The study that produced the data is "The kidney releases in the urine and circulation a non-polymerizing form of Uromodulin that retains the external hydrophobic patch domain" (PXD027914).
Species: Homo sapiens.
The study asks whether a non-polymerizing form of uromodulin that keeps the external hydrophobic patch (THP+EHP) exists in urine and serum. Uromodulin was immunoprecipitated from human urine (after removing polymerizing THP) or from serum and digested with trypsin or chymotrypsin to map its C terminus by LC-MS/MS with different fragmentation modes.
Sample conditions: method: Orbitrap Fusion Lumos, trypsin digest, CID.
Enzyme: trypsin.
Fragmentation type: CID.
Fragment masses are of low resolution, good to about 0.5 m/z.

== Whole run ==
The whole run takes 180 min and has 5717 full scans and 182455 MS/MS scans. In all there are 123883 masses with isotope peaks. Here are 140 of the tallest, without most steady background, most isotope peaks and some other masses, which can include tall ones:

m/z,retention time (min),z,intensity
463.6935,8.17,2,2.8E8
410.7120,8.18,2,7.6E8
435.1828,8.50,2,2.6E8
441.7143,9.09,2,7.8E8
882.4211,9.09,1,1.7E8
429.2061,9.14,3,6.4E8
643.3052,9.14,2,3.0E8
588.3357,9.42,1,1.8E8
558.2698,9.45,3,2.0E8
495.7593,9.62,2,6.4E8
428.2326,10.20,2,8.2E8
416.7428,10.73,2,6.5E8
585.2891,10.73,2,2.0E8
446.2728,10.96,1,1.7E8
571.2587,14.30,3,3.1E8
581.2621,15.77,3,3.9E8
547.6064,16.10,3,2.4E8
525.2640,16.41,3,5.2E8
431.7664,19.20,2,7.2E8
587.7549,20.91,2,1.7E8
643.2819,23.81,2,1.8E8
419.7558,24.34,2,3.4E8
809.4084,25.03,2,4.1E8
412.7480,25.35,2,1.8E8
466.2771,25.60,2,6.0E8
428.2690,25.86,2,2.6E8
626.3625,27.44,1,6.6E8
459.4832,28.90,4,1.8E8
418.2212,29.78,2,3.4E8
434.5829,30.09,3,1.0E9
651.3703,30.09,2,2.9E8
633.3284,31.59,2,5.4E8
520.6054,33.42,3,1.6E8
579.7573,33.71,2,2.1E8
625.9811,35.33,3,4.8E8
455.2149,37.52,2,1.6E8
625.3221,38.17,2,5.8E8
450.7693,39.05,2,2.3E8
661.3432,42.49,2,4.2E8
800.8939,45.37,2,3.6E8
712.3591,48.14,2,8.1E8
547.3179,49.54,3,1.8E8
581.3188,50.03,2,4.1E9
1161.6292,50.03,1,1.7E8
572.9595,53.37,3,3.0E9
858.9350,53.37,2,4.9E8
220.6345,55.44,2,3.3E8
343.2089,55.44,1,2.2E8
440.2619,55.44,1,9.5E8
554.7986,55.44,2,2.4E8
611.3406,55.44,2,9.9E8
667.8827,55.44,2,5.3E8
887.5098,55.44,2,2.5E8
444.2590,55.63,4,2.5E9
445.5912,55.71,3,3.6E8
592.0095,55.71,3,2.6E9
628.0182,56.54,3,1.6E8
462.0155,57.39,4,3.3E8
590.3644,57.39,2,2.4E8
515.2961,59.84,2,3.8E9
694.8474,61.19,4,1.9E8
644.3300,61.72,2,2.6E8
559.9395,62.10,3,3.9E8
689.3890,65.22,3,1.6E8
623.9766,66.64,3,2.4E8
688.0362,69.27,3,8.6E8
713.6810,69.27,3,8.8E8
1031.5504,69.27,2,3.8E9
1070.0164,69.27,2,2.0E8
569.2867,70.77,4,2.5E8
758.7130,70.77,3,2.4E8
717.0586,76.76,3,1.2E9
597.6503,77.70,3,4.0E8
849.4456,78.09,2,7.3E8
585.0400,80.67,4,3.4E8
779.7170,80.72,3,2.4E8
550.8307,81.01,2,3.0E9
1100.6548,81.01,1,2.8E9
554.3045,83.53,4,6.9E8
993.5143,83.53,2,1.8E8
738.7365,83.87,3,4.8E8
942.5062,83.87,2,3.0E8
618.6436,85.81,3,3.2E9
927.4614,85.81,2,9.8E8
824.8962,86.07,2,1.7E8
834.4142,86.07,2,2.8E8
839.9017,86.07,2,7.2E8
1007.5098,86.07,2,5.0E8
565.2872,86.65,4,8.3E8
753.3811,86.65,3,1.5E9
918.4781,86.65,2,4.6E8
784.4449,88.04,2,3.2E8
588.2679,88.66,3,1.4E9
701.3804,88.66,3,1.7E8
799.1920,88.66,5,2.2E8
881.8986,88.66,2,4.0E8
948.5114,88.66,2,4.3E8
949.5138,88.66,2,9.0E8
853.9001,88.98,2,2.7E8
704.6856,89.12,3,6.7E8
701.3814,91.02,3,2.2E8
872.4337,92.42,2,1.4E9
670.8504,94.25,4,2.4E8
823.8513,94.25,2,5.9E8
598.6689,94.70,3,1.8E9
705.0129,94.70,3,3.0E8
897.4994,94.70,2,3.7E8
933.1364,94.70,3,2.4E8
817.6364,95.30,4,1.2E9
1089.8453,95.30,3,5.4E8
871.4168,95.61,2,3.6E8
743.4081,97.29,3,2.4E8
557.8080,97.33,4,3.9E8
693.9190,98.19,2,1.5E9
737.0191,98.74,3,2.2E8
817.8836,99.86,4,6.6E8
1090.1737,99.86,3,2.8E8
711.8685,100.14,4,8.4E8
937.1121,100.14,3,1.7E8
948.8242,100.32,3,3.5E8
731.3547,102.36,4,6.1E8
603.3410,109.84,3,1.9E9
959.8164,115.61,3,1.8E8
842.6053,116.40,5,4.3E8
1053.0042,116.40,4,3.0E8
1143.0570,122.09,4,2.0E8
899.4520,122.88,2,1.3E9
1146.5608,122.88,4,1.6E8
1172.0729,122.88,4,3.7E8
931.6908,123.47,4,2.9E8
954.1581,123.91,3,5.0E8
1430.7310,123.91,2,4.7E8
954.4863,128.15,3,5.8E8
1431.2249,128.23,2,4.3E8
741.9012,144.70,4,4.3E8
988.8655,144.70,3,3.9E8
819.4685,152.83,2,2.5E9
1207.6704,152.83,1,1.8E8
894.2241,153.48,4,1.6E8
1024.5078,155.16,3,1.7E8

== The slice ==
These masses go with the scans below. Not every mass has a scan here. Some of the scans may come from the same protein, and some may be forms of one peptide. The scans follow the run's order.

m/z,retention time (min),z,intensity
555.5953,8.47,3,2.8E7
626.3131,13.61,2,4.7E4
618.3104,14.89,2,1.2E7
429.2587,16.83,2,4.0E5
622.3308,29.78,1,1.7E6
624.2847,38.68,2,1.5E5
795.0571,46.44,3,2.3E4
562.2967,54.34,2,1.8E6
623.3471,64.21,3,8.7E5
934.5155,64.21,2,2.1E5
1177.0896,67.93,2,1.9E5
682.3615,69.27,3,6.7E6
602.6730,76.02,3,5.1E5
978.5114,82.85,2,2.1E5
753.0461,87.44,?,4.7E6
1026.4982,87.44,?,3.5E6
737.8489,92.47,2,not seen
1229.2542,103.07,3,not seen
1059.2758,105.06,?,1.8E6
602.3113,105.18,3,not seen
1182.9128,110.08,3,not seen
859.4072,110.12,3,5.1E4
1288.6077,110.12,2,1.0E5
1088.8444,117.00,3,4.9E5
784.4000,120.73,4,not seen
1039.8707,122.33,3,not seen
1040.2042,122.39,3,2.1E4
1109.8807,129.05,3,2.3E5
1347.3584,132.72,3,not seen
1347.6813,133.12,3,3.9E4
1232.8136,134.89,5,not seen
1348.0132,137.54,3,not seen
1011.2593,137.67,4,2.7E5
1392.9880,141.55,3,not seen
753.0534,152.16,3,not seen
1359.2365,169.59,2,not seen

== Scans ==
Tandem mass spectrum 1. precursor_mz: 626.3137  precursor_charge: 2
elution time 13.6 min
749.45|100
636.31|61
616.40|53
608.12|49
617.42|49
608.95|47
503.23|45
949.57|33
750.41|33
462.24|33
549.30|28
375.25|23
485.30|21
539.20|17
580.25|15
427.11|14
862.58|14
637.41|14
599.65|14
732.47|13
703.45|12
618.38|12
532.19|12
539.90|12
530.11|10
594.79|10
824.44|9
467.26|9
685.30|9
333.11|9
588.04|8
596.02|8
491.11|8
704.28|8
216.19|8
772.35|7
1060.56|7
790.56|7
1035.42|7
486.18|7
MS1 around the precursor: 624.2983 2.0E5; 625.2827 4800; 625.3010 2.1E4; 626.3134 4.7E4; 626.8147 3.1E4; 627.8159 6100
Proposed peptide: LSSLGTGSSSGNGK
Est. probability: 0.70
Identified fragments: 375.25 [y4], 462.24 [y5], 549.30 [y6], 636.31 [y7], 616.40 [b7], 703.45 [b8], 790.56 [b9], 532.19 [y6-NH3], 685.30 [b8-H2O], 772.35 [b9-H2O], 637.41 [y7 13C]

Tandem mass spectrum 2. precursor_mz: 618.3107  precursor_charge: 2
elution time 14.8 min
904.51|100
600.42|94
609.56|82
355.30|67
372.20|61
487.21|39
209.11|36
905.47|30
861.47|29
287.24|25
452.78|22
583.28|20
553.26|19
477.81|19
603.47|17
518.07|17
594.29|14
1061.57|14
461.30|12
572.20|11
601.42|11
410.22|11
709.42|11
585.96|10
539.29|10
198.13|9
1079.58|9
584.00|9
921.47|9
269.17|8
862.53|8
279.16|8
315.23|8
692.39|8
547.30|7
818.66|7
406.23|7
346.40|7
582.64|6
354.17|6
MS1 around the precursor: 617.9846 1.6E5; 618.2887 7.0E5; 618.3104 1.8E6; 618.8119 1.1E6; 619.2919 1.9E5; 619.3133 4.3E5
Proposed peptide: none found

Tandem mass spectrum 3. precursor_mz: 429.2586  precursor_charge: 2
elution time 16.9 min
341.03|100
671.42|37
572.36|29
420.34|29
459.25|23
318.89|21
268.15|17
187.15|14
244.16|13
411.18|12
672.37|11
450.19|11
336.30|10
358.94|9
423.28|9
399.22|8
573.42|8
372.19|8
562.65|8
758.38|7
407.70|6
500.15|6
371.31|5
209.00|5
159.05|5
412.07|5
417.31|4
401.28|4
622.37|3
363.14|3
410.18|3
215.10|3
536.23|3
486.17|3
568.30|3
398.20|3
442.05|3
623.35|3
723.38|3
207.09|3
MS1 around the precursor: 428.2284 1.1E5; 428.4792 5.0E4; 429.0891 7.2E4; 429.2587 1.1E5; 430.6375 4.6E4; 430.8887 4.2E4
Proposed peptide: VSVLSQPK
Est. probability: 0.55
Runners-up: VVSLSQPK (0.15)
Identified fragments under the best match: 244.16 [y2], 372.19 [y3], 459.25 [y4], 572.36 [y5], 671.42 [y6], 336.30 [y6(2+)], 758.38 [y7], 187.15 [b2], 399.22 [b4], 486.17 [b5], 268.15 [b3-H2O], 159.05 [a2], 420.34 [prec-H2O(2+)], 573.42 [y5 13C], 672.37 [y6 13C]

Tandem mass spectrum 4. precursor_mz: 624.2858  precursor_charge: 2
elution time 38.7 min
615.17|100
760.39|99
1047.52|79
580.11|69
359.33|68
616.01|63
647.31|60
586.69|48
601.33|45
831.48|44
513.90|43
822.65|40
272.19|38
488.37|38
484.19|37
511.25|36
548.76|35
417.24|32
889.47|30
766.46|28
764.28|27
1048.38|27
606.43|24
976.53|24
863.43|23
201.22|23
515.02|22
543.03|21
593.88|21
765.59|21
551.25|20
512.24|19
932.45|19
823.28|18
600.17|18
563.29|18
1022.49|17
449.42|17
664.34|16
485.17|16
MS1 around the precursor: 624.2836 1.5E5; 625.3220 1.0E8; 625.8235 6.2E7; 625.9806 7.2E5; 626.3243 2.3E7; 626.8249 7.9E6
Proposed peptide: AEDTALYYCAK
Est. probability: 0.99
Identified fragments: 484.19 [y4], 647.31 [y5], 760.39 [y6], 831.48 [y7], 932.45 [y8], 1047.52 [y9], 201.22 [b2], 417.24 [b4], 488.37 [b5], 601.33 [b6], 764.28 [b7], 615.17 [prec-H2O(2+)], 485.17 [y4 13C], 1048.38 [y9 13C]

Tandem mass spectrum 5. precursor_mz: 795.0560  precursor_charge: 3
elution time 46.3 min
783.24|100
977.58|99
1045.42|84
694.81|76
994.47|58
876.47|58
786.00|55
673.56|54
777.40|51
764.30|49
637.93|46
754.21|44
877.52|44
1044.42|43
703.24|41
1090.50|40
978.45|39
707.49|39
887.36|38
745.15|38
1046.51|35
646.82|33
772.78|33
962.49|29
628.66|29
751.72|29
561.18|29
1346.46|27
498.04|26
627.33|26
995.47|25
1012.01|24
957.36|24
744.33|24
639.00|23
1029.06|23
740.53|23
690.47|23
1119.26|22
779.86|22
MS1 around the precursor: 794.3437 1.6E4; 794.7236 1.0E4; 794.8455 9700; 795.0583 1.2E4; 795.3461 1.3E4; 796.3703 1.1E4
Proposed peptide: N(+0.98)NATVHEQVGGPSLTSDLQAQSK via the M+1 peak
Est. probability: 0.55
Runners-up: N(+0.98)N(+0.98)ATVHEQVGGPSLTSDLQAQSK (0.10)
Identified fragments under the best match: 561.18 [y5], 876.47 [y8], 977.58 [y9], 1090.50 [y10], 637.93 [y12(2+)], 744.33 [y15(2+)], 994.47 [b9], 498.04 [b9(2+)], 646.82 [b13(2+)], 703.24 [b14(2+)], 754.21 [b15(2+)], 694.81 [y14(2+) or y20(3+)], 978.45 [y9 13C], 995.47 [b9 13C]

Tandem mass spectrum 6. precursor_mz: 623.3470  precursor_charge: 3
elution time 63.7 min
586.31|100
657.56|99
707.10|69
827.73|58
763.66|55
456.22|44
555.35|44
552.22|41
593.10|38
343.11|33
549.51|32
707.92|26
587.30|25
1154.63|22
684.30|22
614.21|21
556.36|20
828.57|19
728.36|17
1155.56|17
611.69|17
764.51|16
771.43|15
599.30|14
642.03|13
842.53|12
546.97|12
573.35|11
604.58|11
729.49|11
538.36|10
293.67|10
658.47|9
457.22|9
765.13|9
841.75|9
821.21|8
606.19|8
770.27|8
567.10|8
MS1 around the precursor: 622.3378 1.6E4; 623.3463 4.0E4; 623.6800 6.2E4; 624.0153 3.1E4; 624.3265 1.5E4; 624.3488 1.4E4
Proposed peptide: EVKVVESGGGLVQPGGSLR
Est. probability: 0.90
Identified fragments: 586.31 [y6], 293.67 [y6(2+)], 549.51 [y12(2+)], 593.10 [y13(2+)], 657.56 [y14(2+)], 707.10 [y15(2+)], 456.22 [b4], 555.35 [b5], 684.30 [b6], 343.11 [b6(2+)], 771.43 [b7], 1154.63 [b12], 642.03 [b13(2+)], 538.36 [b5-NH3], 457.22 [b4 13C], 556.36 [b5 13C], 587.30 [y6 13C], 1155.56 [b12 13C]

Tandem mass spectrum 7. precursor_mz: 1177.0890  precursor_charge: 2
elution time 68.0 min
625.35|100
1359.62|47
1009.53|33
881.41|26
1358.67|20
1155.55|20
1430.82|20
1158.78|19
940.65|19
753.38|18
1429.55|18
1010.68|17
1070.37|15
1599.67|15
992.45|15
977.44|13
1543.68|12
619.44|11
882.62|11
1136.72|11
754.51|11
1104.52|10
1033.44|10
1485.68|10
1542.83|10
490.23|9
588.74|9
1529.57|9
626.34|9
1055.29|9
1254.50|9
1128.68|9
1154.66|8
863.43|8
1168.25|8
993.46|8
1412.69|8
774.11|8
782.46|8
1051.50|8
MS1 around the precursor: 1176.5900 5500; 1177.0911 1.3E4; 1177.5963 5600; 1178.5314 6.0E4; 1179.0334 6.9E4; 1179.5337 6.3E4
Proposed peptide: ASQSVSSYLAWYQQKPGQAPR via the M+1 peak
Est. probability: 0.85
Identified fragments: 625.35 [y6], 753.38 [y7], 881.41 [y8], 1009.53 [y9], 1358.67 [y11], 1429.55 [y12], 1542.83 [y13], 940.65 [y16(2+)], 1033.44 [y18(2+)], 1599.67 [b14], 863.43 [y8-H2O], 992.45 [y9-NH3], 1155.55 [y10-NH3], 1412.69 [y12-NH3], 977.44 [b10-NH3], 782.46 [a8], 626.34 [y6 13C], 754.51 [y7 13C], 993.46 [y9-NH3 13C], 1010.68 [y9 13C]

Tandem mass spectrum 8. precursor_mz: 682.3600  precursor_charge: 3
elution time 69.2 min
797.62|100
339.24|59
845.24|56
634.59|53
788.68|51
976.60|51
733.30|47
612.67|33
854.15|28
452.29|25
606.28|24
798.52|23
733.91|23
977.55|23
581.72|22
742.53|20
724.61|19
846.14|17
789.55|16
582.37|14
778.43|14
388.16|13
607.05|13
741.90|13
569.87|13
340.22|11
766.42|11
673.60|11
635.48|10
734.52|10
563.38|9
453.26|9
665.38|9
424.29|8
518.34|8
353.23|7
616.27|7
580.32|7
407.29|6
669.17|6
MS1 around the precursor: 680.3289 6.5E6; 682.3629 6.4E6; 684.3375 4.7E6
Proposed peptide: not identified

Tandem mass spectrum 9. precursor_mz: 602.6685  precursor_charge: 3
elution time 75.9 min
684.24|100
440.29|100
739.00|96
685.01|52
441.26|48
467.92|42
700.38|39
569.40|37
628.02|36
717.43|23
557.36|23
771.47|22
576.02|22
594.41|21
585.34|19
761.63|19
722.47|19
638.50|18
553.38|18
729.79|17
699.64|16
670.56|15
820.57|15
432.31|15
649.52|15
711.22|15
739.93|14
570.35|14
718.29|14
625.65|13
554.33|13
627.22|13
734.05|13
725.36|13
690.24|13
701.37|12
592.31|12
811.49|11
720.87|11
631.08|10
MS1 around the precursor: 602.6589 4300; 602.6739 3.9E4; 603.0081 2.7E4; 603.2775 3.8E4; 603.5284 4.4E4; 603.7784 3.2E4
Proposed peptide: no confident match

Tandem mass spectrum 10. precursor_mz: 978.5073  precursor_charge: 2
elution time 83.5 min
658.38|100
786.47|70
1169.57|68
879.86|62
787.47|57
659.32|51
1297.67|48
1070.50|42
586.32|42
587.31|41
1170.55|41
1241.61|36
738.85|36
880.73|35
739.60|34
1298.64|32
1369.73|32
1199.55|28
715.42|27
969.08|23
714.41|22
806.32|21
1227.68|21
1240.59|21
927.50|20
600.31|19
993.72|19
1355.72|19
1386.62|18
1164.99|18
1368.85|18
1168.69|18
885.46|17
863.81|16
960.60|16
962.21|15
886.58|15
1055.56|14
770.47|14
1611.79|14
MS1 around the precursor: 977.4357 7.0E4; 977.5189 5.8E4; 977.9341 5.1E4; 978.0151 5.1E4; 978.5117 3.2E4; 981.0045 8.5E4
Proposed peptide: DARNKLNDLEEALQQAK
Est. probability: 0.40
Runners-up: WQDRPM(+15.99)QPLVSQGQLR via the M+1 peak (0.25)
Identified fragments under the best match: 658.38 [y6], 787.47 [y7], 885.46 [y15(2+)], 927.50 [b8], 1169.57 [b10], 1369.73 [b12], 770.47 [y7-NH3], 1240.59 [y11-H2O], 1241.61 [y11-NH3], 659.32 [y6 13C], 1170.55 [b10 13C]

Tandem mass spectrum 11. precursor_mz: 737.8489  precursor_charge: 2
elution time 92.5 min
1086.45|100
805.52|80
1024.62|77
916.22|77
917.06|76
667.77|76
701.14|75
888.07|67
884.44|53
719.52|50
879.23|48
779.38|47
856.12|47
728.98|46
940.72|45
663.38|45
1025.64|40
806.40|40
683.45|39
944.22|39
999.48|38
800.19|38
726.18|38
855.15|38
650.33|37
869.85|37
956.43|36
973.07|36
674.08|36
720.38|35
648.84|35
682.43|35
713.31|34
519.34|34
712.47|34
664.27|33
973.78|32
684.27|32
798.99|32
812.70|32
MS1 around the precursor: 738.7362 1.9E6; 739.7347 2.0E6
Proposed peptide: GAFISN(+0.98)FSMTVDGK
Est. probability: 0.85
Identified fragments: 519.34 [y5], 650.33 [y6], 884.44 [y8], 999.48 [y9], 1086.45 [y10], 956.43 [b9], 728.98 [prec-H2O(2+)]

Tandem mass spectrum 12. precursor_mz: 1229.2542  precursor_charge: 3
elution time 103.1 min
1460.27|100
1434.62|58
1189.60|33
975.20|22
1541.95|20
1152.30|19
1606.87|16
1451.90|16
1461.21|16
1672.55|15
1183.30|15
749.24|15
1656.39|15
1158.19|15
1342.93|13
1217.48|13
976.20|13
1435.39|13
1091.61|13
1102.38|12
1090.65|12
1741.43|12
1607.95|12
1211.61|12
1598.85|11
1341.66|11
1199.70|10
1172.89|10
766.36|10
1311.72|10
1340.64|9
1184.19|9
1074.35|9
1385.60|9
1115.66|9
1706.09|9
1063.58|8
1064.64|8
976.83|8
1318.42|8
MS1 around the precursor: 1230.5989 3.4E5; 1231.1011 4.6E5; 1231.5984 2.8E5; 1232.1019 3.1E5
Proposed peptide: NVQFNYPHTSVTDVTQNNFHN(+0.98)YFGGSEIVVAGK via the M+1 peak
Est. probability: 0.80
Identified fragments: 1063.58 [y11], 1341.66 [y13], 1091.61 [y20(2+)], 1199.70 [y22(2+)], 1460.27 [y27(2+)], 1541.95 [y28(2+)], 1598.85 [y29(2+)], 1672.55 [y30(2+)], 1158.19 [y31(3+)], 766.36 [b6], 1172.89 [b20(2+)], 1311.72 [b22(2+)], 1385.60 [b23(2+)], 1606.87 [b28(2+)], 1656.39 [b29(2+)], 1706.09 [b30(2+)], 1741.43 [b31(2+)], 749.24 [b6-NH3]

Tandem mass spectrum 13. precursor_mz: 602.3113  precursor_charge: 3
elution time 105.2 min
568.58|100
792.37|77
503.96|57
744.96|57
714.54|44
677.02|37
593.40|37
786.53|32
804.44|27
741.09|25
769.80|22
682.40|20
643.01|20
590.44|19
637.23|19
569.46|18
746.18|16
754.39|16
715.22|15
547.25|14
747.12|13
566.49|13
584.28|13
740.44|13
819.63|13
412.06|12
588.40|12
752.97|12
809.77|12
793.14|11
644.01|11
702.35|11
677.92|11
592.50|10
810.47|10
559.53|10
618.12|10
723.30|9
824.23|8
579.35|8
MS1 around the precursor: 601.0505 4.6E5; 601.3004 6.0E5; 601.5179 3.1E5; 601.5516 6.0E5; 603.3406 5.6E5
Proposed peptide: no reliable match

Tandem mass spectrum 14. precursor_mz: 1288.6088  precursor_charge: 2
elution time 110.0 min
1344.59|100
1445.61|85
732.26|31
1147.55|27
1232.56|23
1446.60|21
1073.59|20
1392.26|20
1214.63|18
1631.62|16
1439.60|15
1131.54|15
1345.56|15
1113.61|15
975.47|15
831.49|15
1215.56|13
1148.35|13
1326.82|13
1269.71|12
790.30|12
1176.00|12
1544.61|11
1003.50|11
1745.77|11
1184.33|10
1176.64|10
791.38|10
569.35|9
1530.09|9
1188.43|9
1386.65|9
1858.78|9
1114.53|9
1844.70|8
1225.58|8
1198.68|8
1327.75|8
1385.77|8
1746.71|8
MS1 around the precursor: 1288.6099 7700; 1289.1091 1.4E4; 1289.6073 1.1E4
Proposed peptide: NQFSLQLNSVTPEDTAVYYC(+57.02)AR
Est. probability: 0.90
Identified fragments: 569.35 [y4], 732.26 [y5], 1003.50 [y8], 1344.59 [y11], 1445.61 [y12], 1544.61 [y13], 1631.62 [y14], 1858.78 [y16], 1131.54 [b10], 1232.56 [b11], 1113.61 [b10-H2O], 1214.63 [b11-H2O], 831.49 [b7 or y6], 1745.77 [y15 or b16], 1345.56 [y11 13C], 1446.60 [y12 13C]

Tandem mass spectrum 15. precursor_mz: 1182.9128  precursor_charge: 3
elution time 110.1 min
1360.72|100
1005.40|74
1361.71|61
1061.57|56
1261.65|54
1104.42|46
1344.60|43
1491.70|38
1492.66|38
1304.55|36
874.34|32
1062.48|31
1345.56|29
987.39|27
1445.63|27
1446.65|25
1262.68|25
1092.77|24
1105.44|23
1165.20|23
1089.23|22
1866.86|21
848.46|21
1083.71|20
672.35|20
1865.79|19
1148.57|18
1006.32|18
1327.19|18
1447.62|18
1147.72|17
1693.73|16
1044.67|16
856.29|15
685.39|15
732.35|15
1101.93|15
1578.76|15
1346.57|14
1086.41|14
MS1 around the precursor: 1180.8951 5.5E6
Proposed peptide: ITIN(+0.98)PDTSKNQFSLQLNSVTPEDTAVYYC(+57.02)AR
Est. probability: 0.25
Runners-up: ITINPDTSKNQFSLQLNSVTPEDTAVYYC(+57.02)AR via the M+1 peak (0.10); ITINPDTSKNQFSLQLN(+0.98)SVTPEDTAVYYC(+57.02)AR (0.05); ITINPDTSKN(+0.98)QFSLQLNSVTPEDTAVYYC(+57.02)AR (0.05)
Identified fragments under the best match: 732.35 [y5], 1344.60 [y11], 1445.63 [y12], 1360.72 [b12], 1101.93 [b20(2+)], 1345.56 [y11 13C], 1361.71 [b12 13C]

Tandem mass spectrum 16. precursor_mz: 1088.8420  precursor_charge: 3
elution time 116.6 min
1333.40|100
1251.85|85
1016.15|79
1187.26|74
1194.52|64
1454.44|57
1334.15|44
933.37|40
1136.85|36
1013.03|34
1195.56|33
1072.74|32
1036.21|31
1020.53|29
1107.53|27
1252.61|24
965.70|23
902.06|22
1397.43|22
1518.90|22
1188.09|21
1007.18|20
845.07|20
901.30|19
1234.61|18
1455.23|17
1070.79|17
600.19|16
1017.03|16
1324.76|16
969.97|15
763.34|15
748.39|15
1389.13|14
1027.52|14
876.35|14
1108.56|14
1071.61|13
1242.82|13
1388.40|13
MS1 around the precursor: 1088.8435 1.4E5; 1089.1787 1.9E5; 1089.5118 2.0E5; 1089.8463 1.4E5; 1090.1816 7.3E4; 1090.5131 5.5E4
Proposed peptide: DIENQYETQITQIEHEVSSSGQEVQSSAK
Est. probability: 0.99
Identified fragments: 748.39 [y7], 876.35 [y8], 933.37 [y9], 1020.53 [y10], 1107.53 [y11], 1194.52 [y12], 845.07 [y16(2+)], 901.30 [y17(2+)], 965.70 [y18(2+)], 1016.15 [y19(2+)], 1072.74 [y20(2+)], 1136.85 [y21(2+)], 1187.26 [y22(2+)], 1251.85 [y23(2+)], 1333.40 [y24(2+)], 1397.43 [y25(2+)], 1454.44 [y26(2+)], 969.97 [y26(3+)], 1518.90 [y27(2+)], 1013.03 [y27(3+)], 600.19 [b5], 763.34 [b6], 1234.61 [b10], 1036.21 [b17(2+)], 1242.82 [y23-H2O(2+)], 1388.40 [y25-H2O(2+)], 1108.56 [y11 13C], 1195.56 [y12 13C]

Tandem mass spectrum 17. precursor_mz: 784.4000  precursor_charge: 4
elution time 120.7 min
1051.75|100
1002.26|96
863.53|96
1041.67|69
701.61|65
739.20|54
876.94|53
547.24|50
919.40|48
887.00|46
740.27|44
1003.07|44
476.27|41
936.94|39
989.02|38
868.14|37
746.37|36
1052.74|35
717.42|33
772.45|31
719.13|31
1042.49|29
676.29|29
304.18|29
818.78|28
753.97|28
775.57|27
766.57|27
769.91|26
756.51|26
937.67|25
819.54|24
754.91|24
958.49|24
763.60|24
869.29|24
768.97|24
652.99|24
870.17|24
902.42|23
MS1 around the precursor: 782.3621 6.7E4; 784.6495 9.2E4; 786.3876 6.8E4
Proposed peptide: SILQM(+15.99)SLDHHIVTPLTSLVIENEAGDER via the M+1 peak
Est. probability: 0.50
Runners-up: SILQ(+0.98)M(+15.99)SLDHHIVTPLTSLVIENEAGDER (0.10); SILQM(+15.99)SLDHHIVTPLTSLVIEN(+0.98)EAGDER (0.05)
Identified fragments under the best match: 304.18 [y2], 476.27 [y4], 547.24 [y5], 676.29 [y6], 919.40 [y8], 1041.67 [b9], 746.37 [b13(2+)], 1002.26 [b18(2+)], 1051.75 [b19(2+)], 701.61 [b19(3+)], 739.20 [b20(3+)], 887.00 [b24(3+)], 772.45 [b7-NH3], 863.53 [b23(3+) or y16-H2O(2+)], 902.42 [b16(2+) or y8-NH3], 1042.49 [b9 13C]

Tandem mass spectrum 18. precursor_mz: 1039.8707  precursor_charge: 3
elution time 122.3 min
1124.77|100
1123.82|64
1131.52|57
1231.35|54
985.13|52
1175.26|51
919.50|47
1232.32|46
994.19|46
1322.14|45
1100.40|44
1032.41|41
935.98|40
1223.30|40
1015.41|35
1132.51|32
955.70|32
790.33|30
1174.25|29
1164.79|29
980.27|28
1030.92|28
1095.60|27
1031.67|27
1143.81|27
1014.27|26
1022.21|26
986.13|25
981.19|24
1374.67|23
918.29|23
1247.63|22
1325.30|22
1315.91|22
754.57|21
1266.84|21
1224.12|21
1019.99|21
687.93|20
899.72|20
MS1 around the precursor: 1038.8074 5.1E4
Proposed peptide: SILQMSLDHHIVTPLTSLVIENEAGDER
Est. probability: 0.60
Identified fragments: 790.33 [y7], 919.50 [y8], 1032.41 [y9], 1131.52 [y10], 1374.67 [b12], 687.93 [b12(2+)], 994.19 [b18(2+)], 1100.40 [b20(2+)], 1164.79 [b21(2+)], 1322.14 [b24(2+)], 1247.63 [a11], 1132.51 [y10 13C]

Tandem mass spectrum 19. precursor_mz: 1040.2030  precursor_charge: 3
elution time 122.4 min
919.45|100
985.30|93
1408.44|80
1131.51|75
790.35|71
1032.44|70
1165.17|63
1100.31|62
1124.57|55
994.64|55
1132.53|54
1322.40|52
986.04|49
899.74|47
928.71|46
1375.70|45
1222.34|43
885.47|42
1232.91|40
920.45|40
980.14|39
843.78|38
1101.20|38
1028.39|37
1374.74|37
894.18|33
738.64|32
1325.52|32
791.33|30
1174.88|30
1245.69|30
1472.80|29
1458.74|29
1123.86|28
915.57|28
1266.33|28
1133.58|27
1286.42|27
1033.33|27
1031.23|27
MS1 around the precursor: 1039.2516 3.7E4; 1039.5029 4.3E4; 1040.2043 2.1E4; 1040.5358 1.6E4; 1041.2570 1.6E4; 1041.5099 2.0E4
Proposed peptide: SILQ(+0.98)MSLDHHIVTPLTSLVIENEAGDER
Est. probability: 0.55
Identified fragments: 790.35 [y7], 919.45 [y8], 1032.44 [y9], 1131.51 [y10], 1375.70 [b12], 994.64 [b18(2+)], 1165.17 [b21(2+)], 1222.34 [b22(2+)], 1286.42 [b23(2+)], 1322.40 [b24(2+)], 1408.44 [b26(2+)], 1472.80 [b27(2+)], 1458.74 [b13-H2O], 791.33 [y7 13C], 920.45 [y8 13C], 1033.33 [y9 13C], 1132.53 [y10 13C]

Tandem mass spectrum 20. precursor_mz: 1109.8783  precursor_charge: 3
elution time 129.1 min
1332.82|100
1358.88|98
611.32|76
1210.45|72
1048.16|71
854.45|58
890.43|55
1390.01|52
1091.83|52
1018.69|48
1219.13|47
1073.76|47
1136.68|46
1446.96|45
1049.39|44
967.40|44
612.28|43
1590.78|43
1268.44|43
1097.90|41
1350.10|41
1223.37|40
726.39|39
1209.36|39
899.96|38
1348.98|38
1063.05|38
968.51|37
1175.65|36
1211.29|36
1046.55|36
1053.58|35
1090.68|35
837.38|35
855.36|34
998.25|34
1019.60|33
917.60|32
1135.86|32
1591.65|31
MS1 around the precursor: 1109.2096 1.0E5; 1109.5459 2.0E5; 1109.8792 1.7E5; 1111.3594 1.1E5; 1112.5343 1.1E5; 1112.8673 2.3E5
Proposed peptide: LASYLDKVQALEEANNDLEN(+0.98)KIQDWYDK via the M+1 peak
Est. probability: 0.65
Runners-up: LASYLDKVQ(+0.98)ALEEANNDLENKIQDWYDK via the M+1 peak (0.25)
Identified fragments under the best match: 611.32 [y4], 726.39 [y5], 854.45 [y6], 967.40 [y7], 1210.45 [y9], 1063.05 [y17(2+)], 1219.13 [y20(2+)], 1268.44 [y21(2+)], 1332.82 [y22(2+)], 1390.01 [y23(2+)], 1446.96 [y24(2+)], 890.43 [b8], 1018.69 [b9], 1358.88 [b24(2+)], 1590.78 [b27(2+)], 855.36 [y6 13C], 1019.60 [b9 13C], 1211.29 [y9 13C]

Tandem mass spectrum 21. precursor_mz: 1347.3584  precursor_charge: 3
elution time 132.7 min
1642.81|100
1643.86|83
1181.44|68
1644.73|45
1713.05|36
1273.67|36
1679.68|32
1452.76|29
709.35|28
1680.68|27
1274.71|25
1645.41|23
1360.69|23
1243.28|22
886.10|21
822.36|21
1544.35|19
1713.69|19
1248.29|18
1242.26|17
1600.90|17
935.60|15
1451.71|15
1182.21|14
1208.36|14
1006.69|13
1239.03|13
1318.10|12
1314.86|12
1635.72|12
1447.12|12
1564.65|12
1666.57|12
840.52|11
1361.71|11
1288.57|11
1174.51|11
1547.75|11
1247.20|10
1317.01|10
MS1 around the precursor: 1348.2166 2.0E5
Proposed peptide: SSQSLLHSNGYNYLDWYLQKPGQSPQLLIYLGSNR
Est. probability: 0.90
Identified fragments: 709.35 [y6], 822.36 [y7], 935.60 [y8], 1273.67 [y11], 1360.69 [y12], 1642.81 [y15], 886.10 [y16(2+)], 1006.69 [y18(2+)], 1181.44 [y20(2+)], 1713.05 [y29(2+)], 1174.51 [b11], 1288.57 [b12], 1451.71 [b13], 1564.65 [b14], 1679.68 [b15], 1248.29 [b21(2+)], 1666.57 [b29(2+)], 1547.75 [b14-NH3], 840.52 [b15(2+) or b8], 1239.03 [b21-H2O(2+) or y21(2+)], 1600.90 [y27(2+) or b28-H2O(2+)], 1635.72 [y28-NH3(2+) or y28-H2O(2+)], 1274.71 [y11 13C], 1361.71 [y12 13C], 1643.86 [y15 13C], 1680.68 [b15 13C]

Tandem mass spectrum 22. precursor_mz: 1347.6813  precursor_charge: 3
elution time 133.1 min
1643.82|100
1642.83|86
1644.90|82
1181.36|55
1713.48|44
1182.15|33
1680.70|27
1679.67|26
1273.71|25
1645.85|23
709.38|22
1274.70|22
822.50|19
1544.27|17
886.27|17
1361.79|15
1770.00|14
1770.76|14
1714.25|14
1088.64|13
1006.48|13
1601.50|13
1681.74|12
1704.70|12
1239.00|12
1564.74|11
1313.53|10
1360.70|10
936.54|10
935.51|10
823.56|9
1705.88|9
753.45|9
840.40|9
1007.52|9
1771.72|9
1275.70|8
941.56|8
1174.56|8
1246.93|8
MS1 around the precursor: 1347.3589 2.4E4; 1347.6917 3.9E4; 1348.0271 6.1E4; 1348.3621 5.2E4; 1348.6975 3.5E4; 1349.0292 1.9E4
Proposed peptide: SSQSLLHSNGYNYLDWYLQKPGQSPQ(+0.98)LLIYLGSNR
Est. probability: 0.30
Runners-up: SSQSLLHSNGYNYLDWYLQKPGQ(+0.98)SPQLLIYLGSNR (0.20); SSQSLLHSNGYNYLDWYLQ(+0.98)KPGQSPQLLIYLGSNR (0.15); SSQSLLHSNGYNYLDWYLQKPGQSPQLLIYLGSN(+0.98)R (0.10)
Identified fragments under the best match: 709.38 [y6], 822.50 [y7], 935.51 [y8], 1274.70 [y11], 1361.79 [y12], 1643.82 [y15], 1088.64 [y19(2+)], 1181.36 [y20(2+)], 1544.27 [y26(2+)], 1713.48 [y29(2+)], 1770.00 [y30(2+)], 1246.93 [y32(3+)], 753.45 [b7], 840.40 [b8], 1174.56 [b11], 1564.74 [b14], 1679.67 [b15], 941.56 [y17-H2O(2+)], 936.54 [b9-H2O], 1239.00 [y21(2+) or b21-H2O(2+)], 1601.50 [y27(2+) or b28-H2O(2+)], 823.56 [y7 13C], 1275.70 [y11 13C], 1680.70 [b15 13C]

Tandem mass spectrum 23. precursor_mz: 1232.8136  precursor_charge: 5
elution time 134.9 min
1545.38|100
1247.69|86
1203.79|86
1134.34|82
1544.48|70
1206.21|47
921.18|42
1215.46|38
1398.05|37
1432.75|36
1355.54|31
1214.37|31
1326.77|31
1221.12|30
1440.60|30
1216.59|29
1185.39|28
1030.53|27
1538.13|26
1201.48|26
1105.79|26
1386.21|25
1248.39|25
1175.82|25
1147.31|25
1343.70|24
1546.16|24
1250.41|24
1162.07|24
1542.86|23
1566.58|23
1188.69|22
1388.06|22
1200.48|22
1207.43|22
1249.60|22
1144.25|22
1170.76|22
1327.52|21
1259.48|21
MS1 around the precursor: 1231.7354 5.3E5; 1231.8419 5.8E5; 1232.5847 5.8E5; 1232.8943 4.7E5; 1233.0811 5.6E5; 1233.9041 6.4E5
Proposed peptide: none found

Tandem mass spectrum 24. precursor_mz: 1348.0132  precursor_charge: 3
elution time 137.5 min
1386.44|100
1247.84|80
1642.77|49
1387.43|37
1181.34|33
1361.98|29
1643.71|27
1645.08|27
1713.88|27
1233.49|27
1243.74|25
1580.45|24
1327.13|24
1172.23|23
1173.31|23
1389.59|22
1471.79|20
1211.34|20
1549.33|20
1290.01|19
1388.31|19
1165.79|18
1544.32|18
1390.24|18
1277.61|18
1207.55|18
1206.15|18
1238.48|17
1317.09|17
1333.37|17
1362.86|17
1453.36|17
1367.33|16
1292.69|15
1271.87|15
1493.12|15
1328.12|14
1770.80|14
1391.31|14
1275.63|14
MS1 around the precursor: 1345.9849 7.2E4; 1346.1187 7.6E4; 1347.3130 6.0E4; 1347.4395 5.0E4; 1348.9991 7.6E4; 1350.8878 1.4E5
Proposed peptide: SSQSLLHSN(+0.98)GYN(+0.98)YLDWYLQKPGQSPQLLIYLGSNR
Est. probability: 0.30
Runners-up: SSQSLLHSN(+0.98)GYNYLDWYLQKPGQSPQLLIYLGSNR via the M+1 peak (0.20); SSQSLLHSNGYN(+0.98)YLDWYLQKPGQSPQLLIYLGSNR via the M+1 peak (0.10); SSQSLLHSN(+0.98)GYNYLDWYLQ(+0.98)KPGQSPQLLIYLGSNR (0.05)
Identified fragments under the best match: 1642.77 [y15], 1181.34 [y20(2+)], 1544.32 [y26(2+)], 1713.88 [y29(2+)], 1277.61 [b22(2+)], 1471.79 [y13-NH3], 1770.80 [y16 or y30(2+)], 1643.71 [y15 13C]

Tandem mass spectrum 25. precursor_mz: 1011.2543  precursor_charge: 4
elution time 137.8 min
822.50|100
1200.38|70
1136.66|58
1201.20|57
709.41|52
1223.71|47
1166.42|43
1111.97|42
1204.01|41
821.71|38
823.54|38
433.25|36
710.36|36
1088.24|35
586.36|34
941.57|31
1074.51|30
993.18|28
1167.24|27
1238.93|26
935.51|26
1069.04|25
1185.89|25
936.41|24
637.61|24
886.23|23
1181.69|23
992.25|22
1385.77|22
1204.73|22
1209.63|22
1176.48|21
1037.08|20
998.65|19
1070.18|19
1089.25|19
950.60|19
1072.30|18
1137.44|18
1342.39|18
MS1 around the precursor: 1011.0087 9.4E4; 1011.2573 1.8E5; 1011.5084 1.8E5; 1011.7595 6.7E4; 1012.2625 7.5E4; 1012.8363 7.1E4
Proposed peptide: SSQSLLHSN(+0.98)GYNYLDWYLQ(+0.98)KPGQSPQLLIYLGSNR
Est. probability: 0.35
Runners-up: SSQSLLHSN(+0.98)GYN(+0.98)YLDWYLQKPGQSPQLLIYLGSNR (0.10); SSQSLLHSNGYN(+0.98)YLDWYLQ(+0.98)KPGQSPQLLIYLGSNR (0.10); SSQ(+0.98)SLLHSN(+0.98)GYNYLDWYLQKPGQSPQLLIYLGSNR (0.05)
Identified fragments under the best match: 433.25 [y4], 709.41 [y6], 822.50 [y7], 935.51 [y8], 1176.48 [y10], 637.61 [y11(2+)], 886.23 [y16(2+)], 950.60 [y17(2+)], 1181.69 [y20(2+)], 1238.93 [y21(2+)], 1072.30 [b18(2+)], 1136.66 [b19(2+)], 1200.38 [b20(2+)], 1074.51 [b28(3+)], 1111.97 [b29(3+)], 1166.42 [b30(3+)], 1204.01 [b31(3+)], 823.54 [y7 13C]

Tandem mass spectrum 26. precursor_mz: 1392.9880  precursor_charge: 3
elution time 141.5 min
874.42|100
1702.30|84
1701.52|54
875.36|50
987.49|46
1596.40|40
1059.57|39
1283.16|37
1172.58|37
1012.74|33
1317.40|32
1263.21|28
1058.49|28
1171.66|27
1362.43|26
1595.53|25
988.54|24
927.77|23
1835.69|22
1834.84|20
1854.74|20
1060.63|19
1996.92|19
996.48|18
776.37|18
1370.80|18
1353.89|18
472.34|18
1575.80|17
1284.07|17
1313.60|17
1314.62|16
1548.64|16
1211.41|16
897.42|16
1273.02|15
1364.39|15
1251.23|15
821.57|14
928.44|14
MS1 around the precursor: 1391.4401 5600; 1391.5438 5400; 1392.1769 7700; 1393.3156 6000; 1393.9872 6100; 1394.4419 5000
Proposed peptide: FEDGVLDPDYPRNISDGFDGIPDN(+0.98)VDAALALPAHSYSGR
Est. probability: 0.55
Runners-up: FEDGVLDPDYPRN(+0.98)ISDGFDGIPDNVDAALALPAHSYSGR (0.20)
Identified fragments under the best match: 874.42 [y8], 987.49 [y9], 1058.49 [y10], 1171.66 [y11], 1313.60 [y13], 928.44 [y18(2+)], 1012.74 [y20(2+)], 1172.58 [y23(2+)], 1701.52 [y32(2+)], 776.37 [b7], 1595.53 [y30(2+) or b30(2+)], 875.36 [y8 13C], 988.54 [y9 13C], 1314.62 [y13 13C]

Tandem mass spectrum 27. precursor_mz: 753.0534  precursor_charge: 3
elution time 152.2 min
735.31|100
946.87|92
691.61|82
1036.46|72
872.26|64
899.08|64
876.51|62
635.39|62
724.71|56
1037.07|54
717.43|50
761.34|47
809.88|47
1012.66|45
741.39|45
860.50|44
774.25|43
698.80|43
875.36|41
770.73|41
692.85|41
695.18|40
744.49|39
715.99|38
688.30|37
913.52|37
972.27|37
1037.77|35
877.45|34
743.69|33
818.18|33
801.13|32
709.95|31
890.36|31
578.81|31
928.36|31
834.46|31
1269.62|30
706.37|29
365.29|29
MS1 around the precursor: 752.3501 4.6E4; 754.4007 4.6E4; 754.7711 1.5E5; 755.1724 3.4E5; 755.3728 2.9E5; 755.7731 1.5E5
Proposed peptide: AVAN(+0.98)ETGAFFFLINGPEIMSK
Est. probability: 0.70
Identified fragments: 365.29 [y3], 761.34 [y7], 875.36 [y8], 698.80 [y12(2+)], 578.81 [b11(2+)], 1269.62 [b12], 635.39 [b12(2+)], 890.36 [b17(2+)], 946.87 [b18(2+)], 1012.66 [b19(2+)]

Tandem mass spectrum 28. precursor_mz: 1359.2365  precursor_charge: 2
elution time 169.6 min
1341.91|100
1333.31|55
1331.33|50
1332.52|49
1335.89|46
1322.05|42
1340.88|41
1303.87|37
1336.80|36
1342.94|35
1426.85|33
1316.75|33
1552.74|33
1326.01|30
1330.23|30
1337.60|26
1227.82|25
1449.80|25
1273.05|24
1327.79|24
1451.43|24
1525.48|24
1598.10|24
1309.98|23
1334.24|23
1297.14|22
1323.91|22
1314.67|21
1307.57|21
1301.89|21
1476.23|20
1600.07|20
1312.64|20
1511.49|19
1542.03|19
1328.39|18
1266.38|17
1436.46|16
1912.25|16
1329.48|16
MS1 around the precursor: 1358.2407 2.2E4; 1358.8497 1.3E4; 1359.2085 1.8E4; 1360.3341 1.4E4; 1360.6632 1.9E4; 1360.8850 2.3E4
Proposed peptide: not identified

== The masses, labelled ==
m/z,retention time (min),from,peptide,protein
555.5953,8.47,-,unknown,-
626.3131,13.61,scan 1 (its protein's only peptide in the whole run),LSSLGTGSSSGNGK (uncertain),"EAPP, if the peptide is right (rests on one peptide)"
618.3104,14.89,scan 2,unknown,-
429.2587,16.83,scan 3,VSVLSQPK (uncertain),-
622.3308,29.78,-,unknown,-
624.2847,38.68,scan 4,AEDTALYYCAK,IGHV3-9 (or a close relative)
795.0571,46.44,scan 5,N(+0.98)NATVHEQVGGPSLTSDLQAQSK via the M+1 peak (uncertain),"VTN, if the peptide is right"
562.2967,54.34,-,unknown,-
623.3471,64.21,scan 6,EVKVVESGGGLVQPGGSLR,-
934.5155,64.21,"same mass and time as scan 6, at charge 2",EVKVVESGGGLVQPGGSLR,-
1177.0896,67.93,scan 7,ASQSVSSYLAWYQQKPGQAPR via the M+1 peak,IGKV3-11 (or a close relative)
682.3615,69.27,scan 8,unknown,-
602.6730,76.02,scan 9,unknown,-
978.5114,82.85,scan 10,DARNKLNDLEEALQQAK (only a guess),-
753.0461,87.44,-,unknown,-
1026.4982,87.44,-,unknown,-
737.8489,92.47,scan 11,GAFISN(+0.98)FSMTVDGK,ITIH2
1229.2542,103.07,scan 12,NVQFNYPHTSVTDVTQNNFHN(+0.98)YFGGSEIVVAGK via the M+1 peak (uncertain),"ITIH2, if the peptide is right"
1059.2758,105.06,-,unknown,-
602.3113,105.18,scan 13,unknown,-
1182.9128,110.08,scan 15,ITIN(+0.98)PDTSKNQFSLQLNSVTPEDTAVYYC(+57.02)AR (only a guess),"IGHV6-1, if the peptide is right"
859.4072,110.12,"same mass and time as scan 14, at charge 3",NQFSLQLNSVTPEDTAVYYC(+57.02)AR,IGHV6-1
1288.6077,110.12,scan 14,NQFSLQLNSVTPEDTAVYYC(+57.02)AR,IGHV6-1
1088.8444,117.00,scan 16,DIENQYETQITQIEHEVSSSGQEVQSSAK,"KRT9 (or a close relative), a contaminant"
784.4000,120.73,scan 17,SILQM(+15.99)SLDHHIVTPLTSLVIENEAGDER via the M+1 peak (only a guess),"ITIH2, if the peptide is right"
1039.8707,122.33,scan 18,SILQMSLDHHIVTPLTSLVIENEAGDER (uncertain),"ITIH2, if the peptide is right"
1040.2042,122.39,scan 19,SILQ(+0.98)MSLDHHIVTPLTSLVIENEAGDER (uncertain),"ITIH2, if the peptide is right"
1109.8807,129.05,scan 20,LASYLDKVQALEEANNDLEN(+0.98)KIQDWYDK via the M+1 peak (uncertain),"KRT9 (or a close relative), a contaminant"
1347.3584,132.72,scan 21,SSQSLLHSNGYNYLDWYLQKPGQSPQLLIYLGSNR,IGKV2D-28
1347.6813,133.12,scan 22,SSQSLLHSNGYNYLDWYLQKPGQSPQ(+0.98)LLIYLGSNR (only a guess),"IGKV2D-28, if the peptide is right"
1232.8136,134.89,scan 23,unknown,-
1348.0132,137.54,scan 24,SSQSLLHSN(+0.98)GYN(+0.98)YLDWYLQKPGQSPQLLIYLGSNR (only a guess),"IGKV2D-28, if the peptide is right"
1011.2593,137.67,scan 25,SSQSLLHSN(+0.98)GYNYLDWYLQ(+0.98)KPGQSPQLLIYLGSNR (only a guess),"IGKV2D-28, if the peptide is right"
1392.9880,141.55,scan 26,FEDGVLDPDYPRNISDGFDGIPDN(+0.98)VDAALALPAHSYSGR (uncertain),"VTN, if the peptide is right"
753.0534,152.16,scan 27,AVAN(+0.98)ETGAFFFLINGPEIMSK (uncertain),"VCP, if the peptide is right"
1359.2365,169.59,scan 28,unknown,-

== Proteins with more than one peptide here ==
- Scans 16 and 20: 2 peptides of Keratin, type I cytoskeletal 9 (KRT9, P35527), a common contaminant. These scans cover residues 164-191 and 340-368 of its 623 residues.